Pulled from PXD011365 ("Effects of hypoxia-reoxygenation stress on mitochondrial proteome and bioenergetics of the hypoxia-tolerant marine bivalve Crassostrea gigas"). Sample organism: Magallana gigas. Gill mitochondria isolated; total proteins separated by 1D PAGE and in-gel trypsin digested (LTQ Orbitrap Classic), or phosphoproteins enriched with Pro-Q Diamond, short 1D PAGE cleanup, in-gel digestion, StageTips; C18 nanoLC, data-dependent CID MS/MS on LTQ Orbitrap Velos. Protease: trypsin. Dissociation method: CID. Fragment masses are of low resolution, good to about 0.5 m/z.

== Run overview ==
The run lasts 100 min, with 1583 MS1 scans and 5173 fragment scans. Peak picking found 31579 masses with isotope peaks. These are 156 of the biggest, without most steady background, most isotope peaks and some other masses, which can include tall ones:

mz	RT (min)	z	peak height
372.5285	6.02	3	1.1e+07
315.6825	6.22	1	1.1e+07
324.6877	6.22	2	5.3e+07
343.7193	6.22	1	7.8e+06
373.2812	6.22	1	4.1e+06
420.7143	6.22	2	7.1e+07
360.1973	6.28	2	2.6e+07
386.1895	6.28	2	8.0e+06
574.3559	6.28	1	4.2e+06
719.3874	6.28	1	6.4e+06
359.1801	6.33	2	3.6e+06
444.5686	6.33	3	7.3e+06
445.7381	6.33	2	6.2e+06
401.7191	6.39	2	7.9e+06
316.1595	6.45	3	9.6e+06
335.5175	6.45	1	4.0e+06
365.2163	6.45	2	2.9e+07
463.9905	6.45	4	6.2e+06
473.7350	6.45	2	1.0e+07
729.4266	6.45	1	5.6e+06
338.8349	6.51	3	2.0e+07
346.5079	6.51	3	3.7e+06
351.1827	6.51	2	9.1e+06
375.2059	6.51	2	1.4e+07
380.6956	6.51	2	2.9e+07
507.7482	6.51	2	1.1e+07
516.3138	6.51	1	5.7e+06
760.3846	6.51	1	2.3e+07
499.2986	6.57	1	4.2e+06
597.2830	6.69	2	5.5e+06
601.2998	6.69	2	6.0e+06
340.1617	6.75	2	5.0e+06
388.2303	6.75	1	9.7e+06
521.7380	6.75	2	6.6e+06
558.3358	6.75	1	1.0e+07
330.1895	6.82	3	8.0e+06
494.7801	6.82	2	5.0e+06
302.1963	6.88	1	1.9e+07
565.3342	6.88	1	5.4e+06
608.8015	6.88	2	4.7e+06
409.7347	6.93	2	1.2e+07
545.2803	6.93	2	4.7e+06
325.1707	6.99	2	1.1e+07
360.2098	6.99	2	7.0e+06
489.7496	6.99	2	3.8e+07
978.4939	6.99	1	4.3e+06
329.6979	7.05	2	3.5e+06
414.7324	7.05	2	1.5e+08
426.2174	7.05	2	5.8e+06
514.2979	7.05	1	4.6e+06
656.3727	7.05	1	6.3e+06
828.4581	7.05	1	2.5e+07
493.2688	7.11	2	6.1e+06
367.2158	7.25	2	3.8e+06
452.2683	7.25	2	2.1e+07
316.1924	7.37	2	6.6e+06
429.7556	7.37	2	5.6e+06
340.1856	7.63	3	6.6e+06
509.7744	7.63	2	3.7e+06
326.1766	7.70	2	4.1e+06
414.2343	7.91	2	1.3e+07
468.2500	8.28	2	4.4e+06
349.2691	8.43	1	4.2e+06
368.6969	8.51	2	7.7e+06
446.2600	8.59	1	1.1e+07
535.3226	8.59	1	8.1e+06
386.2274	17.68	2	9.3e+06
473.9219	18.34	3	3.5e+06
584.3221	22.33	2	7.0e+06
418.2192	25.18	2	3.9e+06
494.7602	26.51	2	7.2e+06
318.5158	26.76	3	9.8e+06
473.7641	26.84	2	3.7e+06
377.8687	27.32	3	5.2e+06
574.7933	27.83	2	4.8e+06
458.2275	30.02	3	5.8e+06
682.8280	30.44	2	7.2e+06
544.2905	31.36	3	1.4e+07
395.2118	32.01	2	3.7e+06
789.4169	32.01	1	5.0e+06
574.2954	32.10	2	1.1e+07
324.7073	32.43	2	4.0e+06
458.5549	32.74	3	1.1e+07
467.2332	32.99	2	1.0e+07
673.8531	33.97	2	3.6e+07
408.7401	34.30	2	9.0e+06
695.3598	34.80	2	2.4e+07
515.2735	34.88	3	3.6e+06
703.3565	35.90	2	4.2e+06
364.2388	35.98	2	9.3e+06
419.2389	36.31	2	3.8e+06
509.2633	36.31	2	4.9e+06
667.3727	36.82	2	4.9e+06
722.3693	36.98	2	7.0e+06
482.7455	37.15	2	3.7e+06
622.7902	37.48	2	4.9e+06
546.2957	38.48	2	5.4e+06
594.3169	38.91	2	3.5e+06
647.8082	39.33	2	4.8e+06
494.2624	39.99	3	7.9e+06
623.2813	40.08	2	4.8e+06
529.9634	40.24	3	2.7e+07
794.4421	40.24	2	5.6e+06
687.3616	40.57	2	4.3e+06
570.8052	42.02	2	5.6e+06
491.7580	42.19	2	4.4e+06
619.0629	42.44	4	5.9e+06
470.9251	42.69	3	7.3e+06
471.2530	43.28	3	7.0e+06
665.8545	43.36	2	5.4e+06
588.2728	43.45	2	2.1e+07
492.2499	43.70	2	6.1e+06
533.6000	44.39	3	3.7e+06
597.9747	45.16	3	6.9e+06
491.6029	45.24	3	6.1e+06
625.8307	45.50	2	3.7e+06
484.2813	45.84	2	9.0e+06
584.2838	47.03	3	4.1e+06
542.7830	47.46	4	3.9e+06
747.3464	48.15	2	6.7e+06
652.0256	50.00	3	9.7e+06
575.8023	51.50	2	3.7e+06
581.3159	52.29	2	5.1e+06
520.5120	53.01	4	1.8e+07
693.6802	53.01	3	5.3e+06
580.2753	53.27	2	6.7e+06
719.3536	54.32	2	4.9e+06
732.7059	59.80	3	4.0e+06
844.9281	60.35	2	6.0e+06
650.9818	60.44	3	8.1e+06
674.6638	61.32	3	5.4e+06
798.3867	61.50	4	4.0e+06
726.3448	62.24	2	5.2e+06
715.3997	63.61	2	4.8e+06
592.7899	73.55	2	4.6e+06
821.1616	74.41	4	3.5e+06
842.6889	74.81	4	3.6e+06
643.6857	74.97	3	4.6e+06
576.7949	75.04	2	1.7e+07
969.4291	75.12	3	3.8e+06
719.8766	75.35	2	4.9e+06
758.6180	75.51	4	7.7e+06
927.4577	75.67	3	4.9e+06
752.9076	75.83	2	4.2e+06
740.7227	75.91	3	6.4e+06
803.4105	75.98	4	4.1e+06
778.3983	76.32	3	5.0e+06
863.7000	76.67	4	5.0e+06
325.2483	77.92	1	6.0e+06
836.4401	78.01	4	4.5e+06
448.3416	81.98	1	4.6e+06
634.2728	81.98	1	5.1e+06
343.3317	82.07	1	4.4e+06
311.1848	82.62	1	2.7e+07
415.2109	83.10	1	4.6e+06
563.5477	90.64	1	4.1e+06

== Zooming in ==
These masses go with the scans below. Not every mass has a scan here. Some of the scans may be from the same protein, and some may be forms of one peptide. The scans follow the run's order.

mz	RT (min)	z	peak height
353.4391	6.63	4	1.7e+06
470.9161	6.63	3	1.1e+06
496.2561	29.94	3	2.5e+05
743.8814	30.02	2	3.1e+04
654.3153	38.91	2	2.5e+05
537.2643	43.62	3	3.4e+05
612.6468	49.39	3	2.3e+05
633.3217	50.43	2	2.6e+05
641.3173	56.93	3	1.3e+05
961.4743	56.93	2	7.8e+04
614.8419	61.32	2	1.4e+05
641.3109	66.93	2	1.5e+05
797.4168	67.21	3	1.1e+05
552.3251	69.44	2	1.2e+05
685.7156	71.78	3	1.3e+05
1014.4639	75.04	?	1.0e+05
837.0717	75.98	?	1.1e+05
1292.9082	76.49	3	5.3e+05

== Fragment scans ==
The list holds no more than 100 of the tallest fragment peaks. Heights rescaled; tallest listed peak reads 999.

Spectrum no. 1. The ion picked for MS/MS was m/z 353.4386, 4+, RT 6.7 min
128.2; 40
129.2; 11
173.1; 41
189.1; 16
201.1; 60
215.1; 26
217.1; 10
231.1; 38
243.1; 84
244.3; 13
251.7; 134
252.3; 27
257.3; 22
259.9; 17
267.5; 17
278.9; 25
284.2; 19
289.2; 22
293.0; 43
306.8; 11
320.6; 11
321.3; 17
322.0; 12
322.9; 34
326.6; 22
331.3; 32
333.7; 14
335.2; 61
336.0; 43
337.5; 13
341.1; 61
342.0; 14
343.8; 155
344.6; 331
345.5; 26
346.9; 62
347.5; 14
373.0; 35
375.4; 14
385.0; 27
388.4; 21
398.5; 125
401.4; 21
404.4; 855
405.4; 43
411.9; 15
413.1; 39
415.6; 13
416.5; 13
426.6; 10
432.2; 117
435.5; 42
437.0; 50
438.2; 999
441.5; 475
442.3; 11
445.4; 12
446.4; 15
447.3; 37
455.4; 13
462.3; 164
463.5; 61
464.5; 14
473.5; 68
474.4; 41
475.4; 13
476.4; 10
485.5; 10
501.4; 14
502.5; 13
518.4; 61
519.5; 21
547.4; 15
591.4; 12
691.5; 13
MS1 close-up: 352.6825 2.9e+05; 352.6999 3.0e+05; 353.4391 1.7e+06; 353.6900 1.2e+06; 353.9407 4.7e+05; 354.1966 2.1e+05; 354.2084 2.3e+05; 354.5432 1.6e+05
Identified fragments: a_2+ (173.1), b_2+ (201.1), y_4++ (251.7), b_4+ (373.0), y_11-H2O+++ (398.5), y_11+++ (404.4), y_12+++ (438.2)
Match: VTGDLTGKHPTER
How sure: 0.98
Source protein: Metabotropic glutamate receptor 2 (CGI_10007225, K1QQK5, Magallana gigas)

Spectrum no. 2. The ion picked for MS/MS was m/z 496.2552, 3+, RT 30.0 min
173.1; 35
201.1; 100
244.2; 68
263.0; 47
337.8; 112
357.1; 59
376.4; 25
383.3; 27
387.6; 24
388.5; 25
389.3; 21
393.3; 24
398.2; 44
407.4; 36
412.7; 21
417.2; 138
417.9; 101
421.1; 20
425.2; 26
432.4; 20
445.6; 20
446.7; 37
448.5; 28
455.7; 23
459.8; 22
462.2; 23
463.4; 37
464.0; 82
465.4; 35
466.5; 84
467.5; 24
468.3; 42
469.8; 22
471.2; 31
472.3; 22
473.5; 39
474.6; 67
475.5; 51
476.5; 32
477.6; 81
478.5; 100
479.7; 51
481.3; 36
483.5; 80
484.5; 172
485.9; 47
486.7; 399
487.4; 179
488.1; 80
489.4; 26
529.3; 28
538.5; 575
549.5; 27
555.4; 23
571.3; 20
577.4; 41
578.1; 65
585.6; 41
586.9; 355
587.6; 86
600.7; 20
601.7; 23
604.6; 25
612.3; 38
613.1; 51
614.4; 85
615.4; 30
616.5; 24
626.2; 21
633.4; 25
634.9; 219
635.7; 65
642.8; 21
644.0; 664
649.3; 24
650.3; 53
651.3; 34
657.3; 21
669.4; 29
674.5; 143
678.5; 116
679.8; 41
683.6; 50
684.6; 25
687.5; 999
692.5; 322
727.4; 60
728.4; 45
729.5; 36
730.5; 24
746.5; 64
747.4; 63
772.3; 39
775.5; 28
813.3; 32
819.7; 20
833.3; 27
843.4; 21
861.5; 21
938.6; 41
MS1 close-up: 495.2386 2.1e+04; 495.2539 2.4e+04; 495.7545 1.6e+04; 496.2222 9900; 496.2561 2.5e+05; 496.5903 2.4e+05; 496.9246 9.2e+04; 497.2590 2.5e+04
Identified fragments: b_2+ (201.1), y_6++ (337.8), y_9++ (538.5), y_10++ (586.9), y_11-H2O++ (634.9), y_11++ (644.0), y_6+ (674.5), y_12-H2O++ (678.5), y_12++ (687.5), y_7+ (775.5), b_7+ (813.3), y_8+ (938.6)
Match: LSNPHYTPEISTK
How sure: 0.99
Source protein: Dynein axonemal heavy chain 2 (A0A8W8IH87, Magallana gigas)

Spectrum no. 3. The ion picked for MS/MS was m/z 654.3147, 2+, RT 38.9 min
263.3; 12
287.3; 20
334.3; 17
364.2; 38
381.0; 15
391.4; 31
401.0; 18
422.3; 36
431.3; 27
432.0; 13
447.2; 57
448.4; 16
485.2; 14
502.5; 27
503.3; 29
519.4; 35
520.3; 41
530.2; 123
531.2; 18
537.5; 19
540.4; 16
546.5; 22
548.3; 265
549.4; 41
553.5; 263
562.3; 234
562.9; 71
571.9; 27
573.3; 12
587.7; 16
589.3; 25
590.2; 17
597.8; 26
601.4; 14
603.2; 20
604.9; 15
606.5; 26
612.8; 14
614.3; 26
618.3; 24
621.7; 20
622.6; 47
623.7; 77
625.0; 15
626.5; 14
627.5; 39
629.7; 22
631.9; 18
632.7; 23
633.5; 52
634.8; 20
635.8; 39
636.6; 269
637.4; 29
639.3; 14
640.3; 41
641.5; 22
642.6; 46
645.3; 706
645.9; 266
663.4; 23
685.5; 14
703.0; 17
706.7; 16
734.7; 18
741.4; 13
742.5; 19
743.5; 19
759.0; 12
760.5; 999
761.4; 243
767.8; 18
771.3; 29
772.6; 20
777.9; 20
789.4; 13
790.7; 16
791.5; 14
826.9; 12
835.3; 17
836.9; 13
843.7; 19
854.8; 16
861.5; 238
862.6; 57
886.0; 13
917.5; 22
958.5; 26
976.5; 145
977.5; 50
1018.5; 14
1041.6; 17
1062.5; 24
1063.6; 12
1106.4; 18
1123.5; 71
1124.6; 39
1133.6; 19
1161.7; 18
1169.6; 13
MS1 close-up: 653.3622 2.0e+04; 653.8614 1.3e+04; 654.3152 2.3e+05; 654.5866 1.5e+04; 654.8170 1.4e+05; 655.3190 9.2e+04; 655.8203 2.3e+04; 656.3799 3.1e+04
Identified fragments: y_3+ (391.4), y_8++ (431.3), b_4+ (447.2), y_4+ (519.4), a_5+ (520.3), b_5-H2O+ (530.2), b_5-H2O+ isotope (531.2), b_5+ (548.3), b_5+ isotope (549.4), y_10-H2O++ (553.5), y_10++ (562.3), y_11++ (597.8), y_5+ (606.5), b_6-H2O+ (627.5), y_6+ (663.4), y_7+ (760.5), y_7+ isotope (761.4), b_8-H2O+ (771.3), y_8+ (861.5), y_8+ isotope (862.6), b_9+ (917.5), y_9-H2O+ (958.5), y_9+ (976.5), y_9+ isotope (977.5), y_10+ (1123.5), y_10+ isotope (1124.6)
Match: LAFDTPGSQTDR
How sure: 0.99
Source protein: Uncharacterized protein (CGI_10018340, K1QBR5, Magallana gigas)

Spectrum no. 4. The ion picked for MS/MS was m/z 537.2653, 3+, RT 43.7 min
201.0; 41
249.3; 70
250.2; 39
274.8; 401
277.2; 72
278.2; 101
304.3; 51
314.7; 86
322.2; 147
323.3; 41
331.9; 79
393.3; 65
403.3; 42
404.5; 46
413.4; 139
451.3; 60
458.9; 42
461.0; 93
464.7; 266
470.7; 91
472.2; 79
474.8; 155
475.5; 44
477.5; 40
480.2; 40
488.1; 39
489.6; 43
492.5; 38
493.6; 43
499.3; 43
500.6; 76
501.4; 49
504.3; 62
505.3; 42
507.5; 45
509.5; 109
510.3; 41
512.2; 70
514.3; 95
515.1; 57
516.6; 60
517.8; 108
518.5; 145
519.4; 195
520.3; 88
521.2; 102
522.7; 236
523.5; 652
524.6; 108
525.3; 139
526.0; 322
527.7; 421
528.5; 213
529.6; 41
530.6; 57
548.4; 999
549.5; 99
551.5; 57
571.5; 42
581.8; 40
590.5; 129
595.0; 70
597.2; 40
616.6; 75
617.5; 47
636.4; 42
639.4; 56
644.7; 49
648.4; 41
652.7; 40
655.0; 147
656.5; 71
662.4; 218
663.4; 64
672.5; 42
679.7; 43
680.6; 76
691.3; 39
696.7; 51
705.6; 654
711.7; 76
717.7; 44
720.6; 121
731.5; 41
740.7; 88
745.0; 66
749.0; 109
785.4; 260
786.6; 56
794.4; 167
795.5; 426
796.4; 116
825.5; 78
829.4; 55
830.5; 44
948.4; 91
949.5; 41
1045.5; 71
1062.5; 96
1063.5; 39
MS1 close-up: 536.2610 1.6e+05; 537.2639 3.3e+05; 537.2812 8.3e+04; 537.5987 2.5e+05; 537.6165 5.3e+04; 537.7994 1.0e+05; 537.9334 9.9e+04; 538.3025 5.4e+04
Identified fragments: y_4++ (274.8), y_2+ (322.2), y_6++ (413.4), y_3+ (451.3), b_8++ (474.8), b_5-H2O+ or y_8-H2O++ (525.3), y_4+ (548.4), y_4+ isotope (549.5), b_6+ (656.5), y_5+ (662.4), y_5+ isotope (663.4), y_11++ (720.6), y_12++ (749.0), b_7+ (785.4), b_7+ isotope (786.6), y_6+ (825.5), b_8+ (948.4), b_8+ isotope (949.5), b_9+ (1062.5), b_9+ isotope (1063.5)
Match: LGDKEIEYNPEFR
How sure: 0.99
Source protein: Dynein axonemal heavy chain 2 (A0A8W8IH87, Magallana gigas)

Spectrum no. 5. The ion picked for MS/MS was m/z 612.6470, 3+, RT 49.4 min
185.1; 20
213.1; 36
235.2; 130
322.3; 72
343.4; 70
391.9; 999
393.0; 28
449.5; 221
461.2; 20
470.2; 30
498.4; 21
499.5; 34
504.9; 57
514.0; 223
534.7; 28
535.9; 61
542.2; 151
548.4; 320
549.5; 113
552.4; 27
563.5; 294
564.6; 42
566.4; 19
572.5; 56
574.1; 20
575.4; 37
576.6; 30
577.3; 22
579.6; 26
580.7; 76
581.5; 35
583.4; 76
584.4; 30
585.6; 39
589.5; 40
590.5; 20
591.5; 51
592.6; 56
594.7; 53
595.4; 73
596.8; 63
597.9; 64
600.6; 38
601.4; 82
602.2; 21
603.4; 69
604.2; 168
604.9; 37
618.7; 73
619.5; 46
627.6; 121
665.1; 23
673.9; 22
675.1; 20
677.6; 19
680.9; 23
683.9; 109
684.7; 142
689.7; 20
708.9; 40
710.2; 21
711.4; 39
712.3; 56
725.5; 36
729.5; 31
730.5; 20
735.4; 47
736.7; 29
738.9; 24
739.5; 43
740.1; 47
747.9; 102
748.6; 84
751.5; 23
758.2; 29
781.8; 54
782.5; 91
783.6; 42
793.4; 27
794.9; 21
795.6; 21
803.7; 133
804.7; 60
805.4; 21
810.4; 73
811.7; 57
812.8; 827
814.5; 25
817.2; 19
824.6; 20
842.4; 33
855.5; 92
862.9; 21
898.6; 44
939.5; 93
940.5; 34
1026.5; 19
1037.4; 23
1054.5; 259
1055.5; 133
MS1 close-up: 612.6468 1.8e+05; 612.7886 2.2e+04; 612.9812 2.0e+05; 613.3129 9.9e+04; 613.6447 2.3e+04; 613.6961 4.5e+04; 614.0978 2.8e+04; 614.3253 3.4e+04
Identified fragments: b_2+ (213.1), y_2+ (322.3), y_6++ (391.9), y_7++ (449.5), y_8++ (514.0), y_13+++ (542.2), y_4+ (548.4), y_4+ isotope (549.5), y_9++ (563.5), b_5+ (583.4), b_5+ isotope (584.4), y_10++ (627.6), y_11++ (683.9), b_6+ (711.4), y_12++ (747.9), y_6+ (782.5), y_6+ isotope (783.6), b_7+ (810.4), y_13++ (812.8), b_8+ (939.5), b_8+ isotope (940.5), y_8+ (1026.5), b_9+ (1054.5), b_9+ isotope (1055.5)
Match: LVEQLQVEDPHPEFR
How sure: 0.99
Source protein: Dynein axonemal heavy chain 2 (A0A8W8IH87, Magallana gigas)

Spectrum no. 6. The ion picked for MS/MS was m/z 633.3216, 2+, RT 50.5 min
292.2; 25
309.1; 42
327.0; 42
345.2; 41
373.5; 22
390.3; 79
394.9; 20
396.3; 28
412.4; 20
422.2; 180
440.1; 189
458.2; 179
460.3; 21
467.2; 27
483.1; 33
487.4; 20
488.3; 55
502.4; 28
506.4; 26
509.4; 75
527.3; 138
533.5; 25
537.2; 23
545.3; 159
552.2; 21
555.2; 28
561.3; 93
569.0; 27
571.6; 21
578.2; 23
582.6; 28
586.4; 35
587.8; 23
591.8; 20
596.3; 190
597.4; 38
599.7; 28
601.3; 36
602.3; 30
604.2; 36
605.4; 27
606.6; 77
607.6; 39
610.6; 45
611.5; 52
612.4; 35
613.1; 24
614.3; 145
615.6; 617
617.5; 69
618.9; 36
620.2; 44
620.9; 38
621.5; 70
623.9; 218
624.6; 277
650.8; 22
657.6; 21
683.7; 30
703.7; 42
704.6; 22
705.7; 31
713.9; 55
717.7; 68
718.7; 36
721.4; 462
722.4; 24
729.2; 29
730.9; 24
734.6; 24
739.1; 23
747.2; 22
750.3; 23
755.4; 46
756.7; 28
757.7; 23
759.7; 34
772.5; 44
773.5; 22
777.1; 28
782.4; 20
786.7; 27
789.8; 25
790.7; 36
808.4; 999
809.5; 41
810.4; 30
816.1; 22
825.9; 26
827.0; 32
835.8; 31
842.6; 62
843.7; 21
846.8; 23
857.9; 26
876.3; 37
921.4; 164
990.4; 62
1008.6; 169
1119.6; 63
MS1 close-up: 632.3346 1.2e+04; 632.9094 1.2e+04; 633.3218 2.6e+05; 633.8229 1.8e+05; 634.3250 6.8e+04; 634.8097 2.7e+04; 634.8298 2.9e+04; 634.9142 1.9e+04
Identified fragments: b_4+ (345.2), y_3+ (390.3), b_5-H2O+ (440.1), b_5+ (458.2), b_6-H2O+ (527.3), y_4+ (537.2), b_6+ (545.3), y_10++ (561.3), b_7-H2O+ (614.3), precursor-H2O++ (624.6), y_6+ (721.4), y_6+ isotope (722.4), y_7+ (808.4), y_7+ isotope (809.5), y_8+ (921.4), y_9+ (1008.6), b_11+ (1119.6)
Match: GSISLSSPFNEK
How sure: 0.99
Source protein: Uncharacterized protein (CGI_10018340, K1QBR5, Magallana gigas)

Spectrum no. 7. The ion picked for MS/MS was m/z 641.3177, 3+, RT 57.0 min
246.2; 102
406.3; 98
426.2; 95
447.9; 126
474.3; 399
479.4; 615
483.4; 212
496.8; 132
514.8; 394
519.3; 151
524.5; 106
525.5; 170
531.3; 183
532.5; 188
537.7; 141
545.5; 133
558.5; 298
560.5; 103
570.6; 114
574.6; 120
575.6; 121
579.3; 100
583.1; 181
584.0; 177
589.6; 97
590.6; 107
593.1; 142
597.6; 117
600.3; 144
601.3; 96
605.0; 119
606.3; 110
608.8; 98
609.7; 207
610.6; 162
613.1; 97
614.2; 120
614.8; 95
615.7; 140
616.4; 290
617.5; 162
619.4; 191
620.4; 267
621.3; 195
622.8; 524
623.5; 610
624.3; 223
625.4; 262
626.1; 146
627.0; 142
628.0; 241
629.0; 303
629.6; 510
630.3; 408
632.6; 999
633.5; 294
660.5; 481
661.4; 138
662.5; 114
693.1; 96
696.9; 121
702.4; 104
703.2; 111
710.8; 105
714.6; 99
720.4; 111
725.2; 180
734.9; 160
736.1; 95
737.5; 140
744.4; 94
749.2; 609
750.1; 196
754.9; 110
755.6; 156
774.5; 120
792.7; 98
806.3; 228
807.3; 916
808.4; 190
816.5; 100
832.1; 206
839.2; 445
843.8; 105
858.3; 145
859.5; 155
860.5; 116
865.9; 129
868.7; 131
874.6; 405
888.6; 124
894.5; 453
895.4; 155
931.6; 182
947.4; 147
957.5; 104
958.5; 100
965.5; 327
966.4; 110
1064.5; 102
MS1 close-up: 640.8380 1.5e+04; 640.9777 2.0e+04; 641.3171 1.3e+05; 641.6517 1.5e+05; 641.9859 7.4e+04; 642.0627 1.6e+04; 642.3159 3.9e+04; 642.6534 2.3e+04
Identified fragments: y_2+ (246.2), b_3+ (406.3), y_8++ (447.9), y_4+ (474.3), b_8++ (479.4), y_9++ (483.4), b_9++ (514.8), b_4+ (519.3), y_5+ (545.5), b_10++ (558.5), y_6+ (660.5), y_6+ isotope (661.4), y_13++ or a_6+ (702.4), b_15++ (839.2), b_7+ (858.3), b_16++ (874.6), y_8+ (894.5), y_8+ isotope (895.4), b_8+ (957.5), y_9+ (965.5), y_9+ isotope (966.4), y_10+ (1064.5)
Match: YQNLNPQVASFDADIAR
How sure: 0.99
Source protein: Dynein axonemal heavy chain 2 (A0A8W8IH87, Magallana gigas)

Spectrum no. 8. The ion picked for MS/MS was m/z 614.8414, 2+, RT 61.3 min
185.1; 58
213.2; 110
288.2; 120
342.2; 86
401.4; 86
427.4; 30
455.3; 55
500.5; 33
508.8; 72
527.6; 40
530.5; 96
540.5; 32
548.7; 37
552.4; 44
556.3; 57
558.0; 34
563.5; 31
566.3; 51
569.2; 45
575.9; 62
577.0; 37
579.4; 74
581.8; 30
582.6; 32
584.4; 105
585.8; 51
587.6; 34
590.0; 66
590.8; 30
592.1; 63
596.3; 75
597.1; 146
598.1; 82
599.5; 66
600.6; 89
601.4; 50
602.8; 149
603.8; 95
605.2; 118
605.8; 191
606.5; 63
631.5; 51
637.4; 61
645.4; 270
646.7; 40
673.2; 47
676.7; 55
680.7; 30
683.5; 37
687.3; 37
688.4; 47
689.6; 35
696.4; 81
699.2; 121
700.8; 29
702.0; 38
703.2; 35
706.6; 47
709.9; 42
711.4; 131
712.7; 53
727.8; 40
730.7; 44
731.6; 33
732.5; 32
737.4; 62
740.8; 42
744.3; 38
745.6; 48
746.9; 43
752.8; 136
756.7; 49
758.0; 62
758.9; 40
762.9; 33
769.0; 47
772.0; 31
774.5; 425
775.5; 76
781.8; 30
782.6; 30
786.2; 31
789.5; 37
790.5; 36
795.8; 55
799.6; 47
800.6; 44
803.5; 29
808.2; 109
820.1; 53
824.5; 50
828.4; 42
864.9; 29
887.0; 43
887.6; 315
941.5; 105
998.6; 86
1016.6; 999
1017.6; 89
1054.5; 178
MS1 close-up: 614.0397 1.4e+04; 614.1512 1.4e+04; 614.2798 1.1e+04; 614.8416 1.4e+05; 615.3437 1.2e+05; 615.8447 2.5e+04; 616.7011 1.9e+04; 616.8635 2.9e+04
Identified fragments: b_2+ (213.2), y_2+ (288.2), b_3+ (342.2), y_3+ (401.4), a_4+ (427.4), b_4+ (455.3), y_4+ (530.5), b_5-H2O+ (566.3), b_5+ (584.4), precursor-H2O++ (605.8), y_5+ (645.4), b_6+ (699.2), y_6+ (774.5), y_6+ isotope (775.5), b_7+ (828.4), y_7+ (887.6), b_8+ (941.5), y_8-H2O+ (998.6), y_8+ (1016.6), y_8+ isotope (1017.6), b_9+ (1054.5)
Match: LVELEDEILR
How sure: 0.99
Source protein: Dynein axonemal heavy chain 2 (A0A8W8IH87, Magallana gigas)

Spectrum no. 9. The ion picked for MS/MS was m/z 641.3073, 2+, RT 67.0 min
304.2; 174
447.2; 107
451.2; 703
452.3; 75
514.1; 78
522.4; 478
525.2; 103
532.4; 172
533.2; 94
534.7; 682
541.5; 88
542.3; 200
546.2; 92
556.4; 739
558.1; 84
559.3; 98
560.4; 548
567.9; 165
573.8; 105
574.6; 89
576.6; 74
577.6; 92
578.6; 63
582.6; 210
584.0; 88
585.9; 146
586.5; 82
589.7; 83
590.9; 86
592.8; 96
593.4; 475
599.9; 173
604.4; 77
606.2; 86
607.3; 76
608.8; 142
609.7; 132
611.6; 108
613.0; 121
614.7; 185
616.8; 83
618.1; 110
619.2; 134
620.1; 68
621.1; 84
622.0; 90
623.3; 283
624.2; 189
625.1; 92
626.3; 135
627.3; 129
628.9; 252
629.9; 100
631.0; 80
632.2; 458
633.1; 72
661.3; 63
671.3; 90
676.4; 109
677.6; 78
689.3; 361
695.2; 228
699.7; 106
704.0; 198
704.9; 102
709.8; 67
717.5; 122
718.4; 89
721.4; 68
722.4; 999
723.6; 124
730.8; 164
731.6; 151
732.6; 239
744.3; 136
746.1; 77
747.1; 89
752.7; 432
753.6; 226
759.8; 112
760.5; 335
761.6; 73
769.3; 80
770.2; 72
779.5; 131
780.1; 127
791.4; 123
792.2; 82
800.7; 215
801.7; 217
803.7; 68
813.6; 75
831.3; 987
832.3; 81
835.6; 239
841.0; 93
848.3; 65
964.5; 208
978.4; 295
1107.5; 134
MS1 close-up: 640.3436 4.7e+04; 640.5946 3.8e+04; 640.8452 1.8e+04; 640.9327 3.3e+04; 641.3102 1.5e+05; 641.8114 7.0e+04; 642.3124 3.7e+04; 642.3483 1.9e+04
Identified fragments: y_2+ (304.2), b_4+ (447.2), y_3+ (451.2), y_3+ isotope (452.3), y_4+ (522.4), b_5-H2O+ (542.3), y_9++ (556.4), b_5+ (560.4), y_5+ (593.4), y_10++ (613.0), precursor-H2O++ (632.2), b_6-H2O+ (671.3), b_6+ (689.3), y_6+ (722.4), y_6+ isotope (723.6), b_7+ (760.5), b_7+ isotope (761.6), b_8-H2O+ (813.6), b_8+ (831.3), b_8+ isotope (832.3), y_7+ (835.6), y_8+ (964.5), b_9+ (978.4), b_10+ (1107.5)
Match: GLM[+15.9949]EIEAAFER
How sure: 0.99
Source protein: Dynein axonemal heavy chain 2 (A0A8W8IH87, Magallana gigas)

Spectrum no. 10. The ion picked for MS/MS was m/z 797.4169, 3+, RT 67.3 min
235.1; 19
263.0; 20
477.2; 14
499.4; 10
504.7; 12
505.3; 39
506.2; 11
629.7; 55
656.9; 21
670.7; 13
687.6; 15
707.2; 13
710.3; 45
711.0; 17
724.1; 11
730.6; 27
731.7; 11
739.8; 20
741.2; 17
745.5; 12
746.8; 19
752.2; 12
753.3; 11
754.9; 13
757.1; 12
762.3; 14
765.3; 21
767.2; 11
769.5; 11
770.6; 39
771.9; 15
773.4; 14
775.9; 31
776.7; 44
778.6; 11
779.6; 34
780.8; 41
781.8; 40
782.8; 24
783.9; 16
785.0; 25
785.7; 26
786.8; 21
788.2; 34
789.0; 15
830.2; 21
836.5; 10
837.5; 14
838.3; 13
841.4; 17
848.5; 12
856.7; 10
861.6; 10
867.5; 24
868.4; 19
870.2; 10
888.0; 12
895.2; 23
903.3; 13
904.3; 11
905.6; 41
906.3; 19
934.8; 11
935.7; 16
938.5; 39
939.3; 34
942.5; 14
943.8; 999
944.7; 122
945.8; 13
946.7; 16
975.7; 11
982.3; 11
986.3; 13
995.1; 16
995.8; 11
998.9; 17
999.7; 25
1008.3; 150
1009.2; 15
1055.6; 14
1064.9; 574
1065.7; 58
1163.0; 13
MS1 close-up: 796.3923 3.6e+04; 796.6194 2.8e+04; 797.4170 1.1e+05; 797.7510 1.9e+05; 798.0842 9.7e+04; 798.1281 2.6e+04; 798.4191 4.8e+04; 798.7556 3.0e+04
Identified fragments: b_2+ (263.0), b_4+ (505.3), b_4+ isotope (506.2), y_13++ (656.9), y_20+++ (710.3), y_14++ (730.6), y_15++ (780.8), y_17++ (895.2), y_18++ (943.8), y_19++ (1008.3), y_20++ (1064.9)
Match: YVLEPDLTFRPDGSLTSGPVAR
How sure: 0.99
Source protein: UDP-glucose:glycoprotein glucosyltransferase 1 (CGI_10019410, K1RTD6, Magallana gigas)

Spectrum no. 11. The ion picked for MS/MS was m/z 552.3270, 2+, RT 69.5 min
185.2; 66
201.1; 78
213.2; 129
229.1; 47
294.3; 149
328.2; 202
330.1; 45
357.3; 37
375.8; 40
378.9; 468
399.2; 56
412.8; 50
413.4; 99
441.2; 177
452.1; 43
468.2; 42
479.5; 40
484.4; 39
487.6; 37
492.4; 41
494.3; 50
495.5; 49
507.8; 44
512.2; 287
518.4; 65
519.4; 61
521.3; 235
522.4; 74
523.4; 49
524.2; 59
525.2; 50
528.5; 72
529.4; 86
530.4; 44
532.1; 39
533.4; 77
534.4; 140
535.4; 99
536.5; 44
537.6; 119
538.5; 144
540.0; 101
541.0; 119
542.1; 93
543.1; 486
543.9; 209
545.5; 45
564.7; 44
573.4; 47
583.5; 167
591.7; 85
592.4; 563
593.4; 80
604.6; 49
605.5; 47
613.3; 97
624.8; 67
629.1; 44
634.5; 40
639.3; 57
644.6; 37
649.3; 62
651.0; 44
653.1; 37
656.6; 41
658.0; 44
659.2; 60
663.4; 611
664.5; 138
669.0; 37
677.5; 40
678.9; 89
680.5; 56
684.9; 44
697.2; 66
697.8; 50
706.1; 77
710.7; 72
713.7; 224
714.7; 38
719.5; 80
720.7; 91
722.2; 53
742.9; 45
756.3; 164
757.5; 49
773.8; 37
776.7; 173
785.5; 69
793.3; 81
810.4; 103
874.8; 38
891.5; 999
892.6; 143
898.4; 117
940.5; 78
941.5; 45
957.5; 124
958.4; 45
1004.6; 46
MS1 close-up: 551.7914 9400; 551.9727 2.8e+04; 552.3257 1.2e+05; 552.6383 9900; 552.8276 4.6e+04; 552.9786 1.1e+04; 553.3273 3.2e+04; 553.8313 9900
Identified fragments: a_2+ (185.2), b_2+ (213.2), y_2+ (294.3), b_3+ (328.2), b_4+ (441.2), b_5+ (512.2), y_4+ (521.3), y_4+ isotope (522.4), precursor-H2O++ (543.1), b_6+ (583.5), y_5+ (592.4), y_5+ isotope (593.4), y_6+ (663.4), y_6+ isotope (664.5), y_7+ (776.7), b_8-NH3+ (793.3), b_8+ (810.4), y_8+ (891.5), y_8+ isotope (892.6), b_9-NH3+ (940.5), b_9-NH3+ isotope (941.5), b_9+ (957.5), b_9+ isotope (958.4), y_9+ (1004.6)
Match: VLDLAANIFK
How sure: 0.99
Source protein: Dynein axonemal heavy chain 2 (A0A8W8IH87, Magallana gigas)

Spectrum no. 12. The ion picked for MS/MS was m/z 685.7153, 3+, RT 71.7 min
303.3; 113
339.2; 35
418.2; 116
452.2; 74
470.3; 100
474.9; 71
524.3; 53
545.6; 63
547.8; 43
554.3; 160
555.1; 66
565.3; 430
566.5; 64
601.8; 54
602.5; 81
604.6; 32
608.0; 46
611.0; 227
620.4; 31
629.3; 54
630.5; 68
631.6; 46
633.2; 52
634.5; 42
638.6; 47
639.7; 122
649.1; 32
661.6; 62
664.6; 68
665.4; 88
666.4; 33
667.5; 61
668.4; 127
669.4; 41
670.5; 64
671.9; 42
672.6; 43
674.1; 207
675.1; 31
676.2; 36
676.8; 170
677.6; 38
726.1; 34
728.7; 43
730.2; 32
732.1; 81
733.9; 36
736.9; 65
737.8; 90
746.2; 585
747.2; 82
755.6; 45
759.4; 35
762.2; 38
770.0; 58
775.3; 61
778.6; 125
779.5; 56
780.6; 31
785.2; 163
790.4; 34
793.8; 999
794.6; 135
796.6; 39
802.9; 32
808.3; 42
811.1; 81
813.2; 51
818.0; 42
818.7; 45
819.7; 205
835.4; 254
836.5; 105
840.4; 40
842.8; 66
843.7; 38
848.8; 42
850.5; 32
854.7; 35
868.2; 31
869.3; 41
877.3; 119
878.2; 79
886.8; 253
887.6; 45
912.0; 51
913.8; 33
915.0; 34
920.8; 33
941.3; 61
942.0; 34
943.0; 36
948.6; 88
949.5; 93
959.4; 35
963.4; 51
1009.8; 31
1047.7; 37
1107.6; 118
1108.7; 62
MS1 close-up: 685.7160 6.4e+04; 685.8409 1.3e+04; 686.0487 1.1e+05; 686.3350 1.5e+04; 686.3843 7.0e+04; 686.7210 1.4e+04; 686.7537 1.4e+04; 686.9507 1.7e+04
Identified fragments: y_2+ (303.3), y_3+ (418.2), b_5+ (470.3), b_11++ (554.3), y_4+ (565.3), y_4+ isotope (566.5), b_12++ (611.0), b_13++ (639.7), b_15++ (746.2), y_6+ (778.6), y_6+ isotope (779.5), y_14++ (793.8), b_16++ (819.7), y_7+ (835.4), y_7+ isotope (836.5), b_17++ (877.3), y_16++ (886.8), y_8+ (948.6), y_9+ (1047.7), b_11+ (1107.6), b_11+ isotope (1108.7)
Match: LGISVPGRDIVIGNVFDQR
How sure: 0.99
Source protein: Uncharacterized protein (CGI_10018340, K1QBR5, Magallana gigas)

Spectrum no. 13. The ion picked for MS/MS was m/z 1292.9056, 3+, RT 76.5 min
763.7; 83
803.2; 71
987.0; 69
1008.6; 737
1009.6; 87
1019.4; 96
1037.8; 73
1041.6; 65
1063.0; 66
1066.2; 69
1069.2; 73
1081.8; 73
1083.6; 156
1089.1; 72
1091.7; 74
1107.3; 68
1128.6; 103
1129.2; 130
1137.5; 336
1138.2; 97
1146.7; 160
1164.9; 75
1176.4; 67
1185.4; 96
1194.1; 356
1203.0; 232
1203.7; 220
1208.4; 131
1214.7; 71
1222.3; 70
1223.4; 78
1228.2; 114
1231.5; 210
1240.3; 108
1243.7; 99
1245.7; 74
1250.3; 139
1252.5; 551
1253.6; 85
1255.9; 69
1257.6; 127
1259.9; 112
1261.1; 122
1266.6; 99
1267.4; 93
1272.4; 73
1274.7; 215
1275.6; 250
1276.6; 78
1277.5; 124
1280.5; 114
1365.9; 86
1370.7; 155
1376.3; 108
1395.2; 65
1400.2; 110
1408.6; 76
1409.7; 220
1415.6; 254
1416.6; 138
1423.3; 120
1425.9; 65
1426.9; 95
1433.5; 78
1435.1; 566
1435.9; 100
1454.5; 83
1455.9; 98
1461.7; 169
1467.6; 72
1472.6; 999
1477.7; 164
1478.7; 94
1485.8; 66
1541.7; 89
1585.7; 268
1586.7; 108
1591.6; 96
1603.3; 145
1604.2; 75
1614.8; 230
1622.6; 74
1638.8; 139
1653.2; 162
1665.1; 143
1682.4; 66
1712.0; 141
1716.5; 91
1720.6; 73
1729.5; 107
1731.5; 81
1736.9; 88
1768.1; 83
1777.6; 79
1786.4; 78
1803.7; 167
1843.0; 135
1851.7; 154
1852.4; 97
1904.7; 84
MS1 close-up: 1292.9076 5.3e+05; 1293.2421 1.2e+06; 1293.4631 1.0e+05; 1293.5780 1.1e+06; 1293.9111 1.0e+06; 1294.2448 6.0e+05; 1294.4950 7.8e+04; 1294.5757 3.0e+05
Identified fragments: b_18++ (987.0), y_8+ (1008.6), y_8+ isotope (1009.6), y_18++ (1083.6), y_9+ (1137.5), b_21++ (1146.7), y_19++ (1164.9), b_22-H2O++ (1194.1), b_22++ (1203.0), y_20++ (1208.4), b_23++ (1231.5), y_10+ (1252.5), y_10+ isotope (1253.6), b_13+ (1275.6), b_13+ isotope (1276.6), b_25++ (1370.7), y_11+ (1415.6), y_11+ isotope (1416.6), y_23++ (1423.3), b_26++ (1435.1), b_14+ (1461.7), y_12+ (1472.6), y_13+ (1585.7), y_13+ isotope (1586.7), b_29++ (1614.8), y_27++ (1653.2), y_29++ (1731.5), b_32++ (1786.4), y_15+ (1803.7), y_16+ (1904.7)
Match: AGTSVGVVDMDKDWSYNFTSMLGYDEPDFTELMR
How sure: 0.99
Source protein: Citrate synthase (A0A8W8MWR9, Magallana gigas)

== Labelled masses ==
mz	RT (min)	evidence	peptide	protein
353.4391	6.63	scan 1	VTGDLTGKHPTER	Metabotropic glutamate receptor 2 (K1QQK5)
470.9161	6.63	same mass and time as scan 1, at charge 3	VTGDLTGKHPTER	Metabotropic glutamate receptor 2 (K1QQK5)
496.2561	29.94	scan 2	LSNPHYTPEISTK	Dynein axonemal heavy chain 2 (A0A8W8IH87)
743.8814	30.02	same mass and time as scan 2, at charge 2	LSNPHYTPEISTK	Dynein axonemal heavy chain 2 (A0A8W8IH87)
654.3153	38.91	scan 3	LAFDTPGSQTDR	Uncharacterized protein (K1QBR5)
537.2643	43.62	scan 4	LGDKEIEYNPEFR	Dynein axonemal heavy chain 2 (A0A8W8IH87)
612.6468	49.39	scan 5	LVEQLQVEDPHPEFR	Dynein axonemal heavy chain 2 (A0A8W8IH87)
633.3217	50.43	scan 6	GSISLSSPFNEK	Uncharacterized protein (K1QBR5)
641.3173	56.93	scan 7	YQNLNPQVASFDADIAR	Dynein axonemal heavy chain 2 (A0A8W8IH87)
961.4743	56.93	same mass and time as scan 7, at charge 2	YQNLNPQVASFDADIAR	Dynein axonemal heavy chain 2 (A0A8W8IH87)
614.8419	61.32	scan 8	LVELEDEILR	Dynein axonemal heavy chain 2 (A0A8W8IH87)
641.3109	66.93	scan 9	GLM[+15.9949]EIEAAFER	Dynein axonemal heavy chain 2 (A0A8W8IH87)
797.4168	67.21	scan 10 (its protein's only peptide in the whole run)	YVLEPDLTFRPDGSLTSGPVAR	UDP-glucose:glycoprotein glucosyltransferase 1 (K1RTD6) (rests on one peptide)
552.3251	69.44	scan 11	VLDLAANIFK	Dynein axonemal heavy chain 2 (A0A8W8IH87)
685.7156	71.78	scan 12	LGISVPGRDIVIGNVFDQR	Uncharacterized protein (K1QBR5)
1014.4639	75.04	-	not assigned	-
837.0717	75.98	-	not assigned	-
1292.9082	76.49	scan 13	AGTSVGVVDMDKDWSYNFTSMLGYDEPDFTELMR	Citrate synthase (A0A8W8MWR9)

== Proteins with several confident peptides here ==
- Scans 2, 4, 5, 7, 8, 9 and 11: 7 peptides of Dynein axonemal heavy chain 2 (A0A8W8IH87, Magallana gigas). These scans cover residues 837-847, 1385-1401, 3918-3930, 3937-3949, 3996-4005, 4357-4371 and 4601-4610 of its 4874 residues.
- Scans 3, 6 and 12: 3 peptides of Uncharacterized protein (CGI_10018340, K1QBR5, Magallana gigas). These scans cover residues 1059-1070, 1379-1397 and 3267-3278 of its 3620 residues.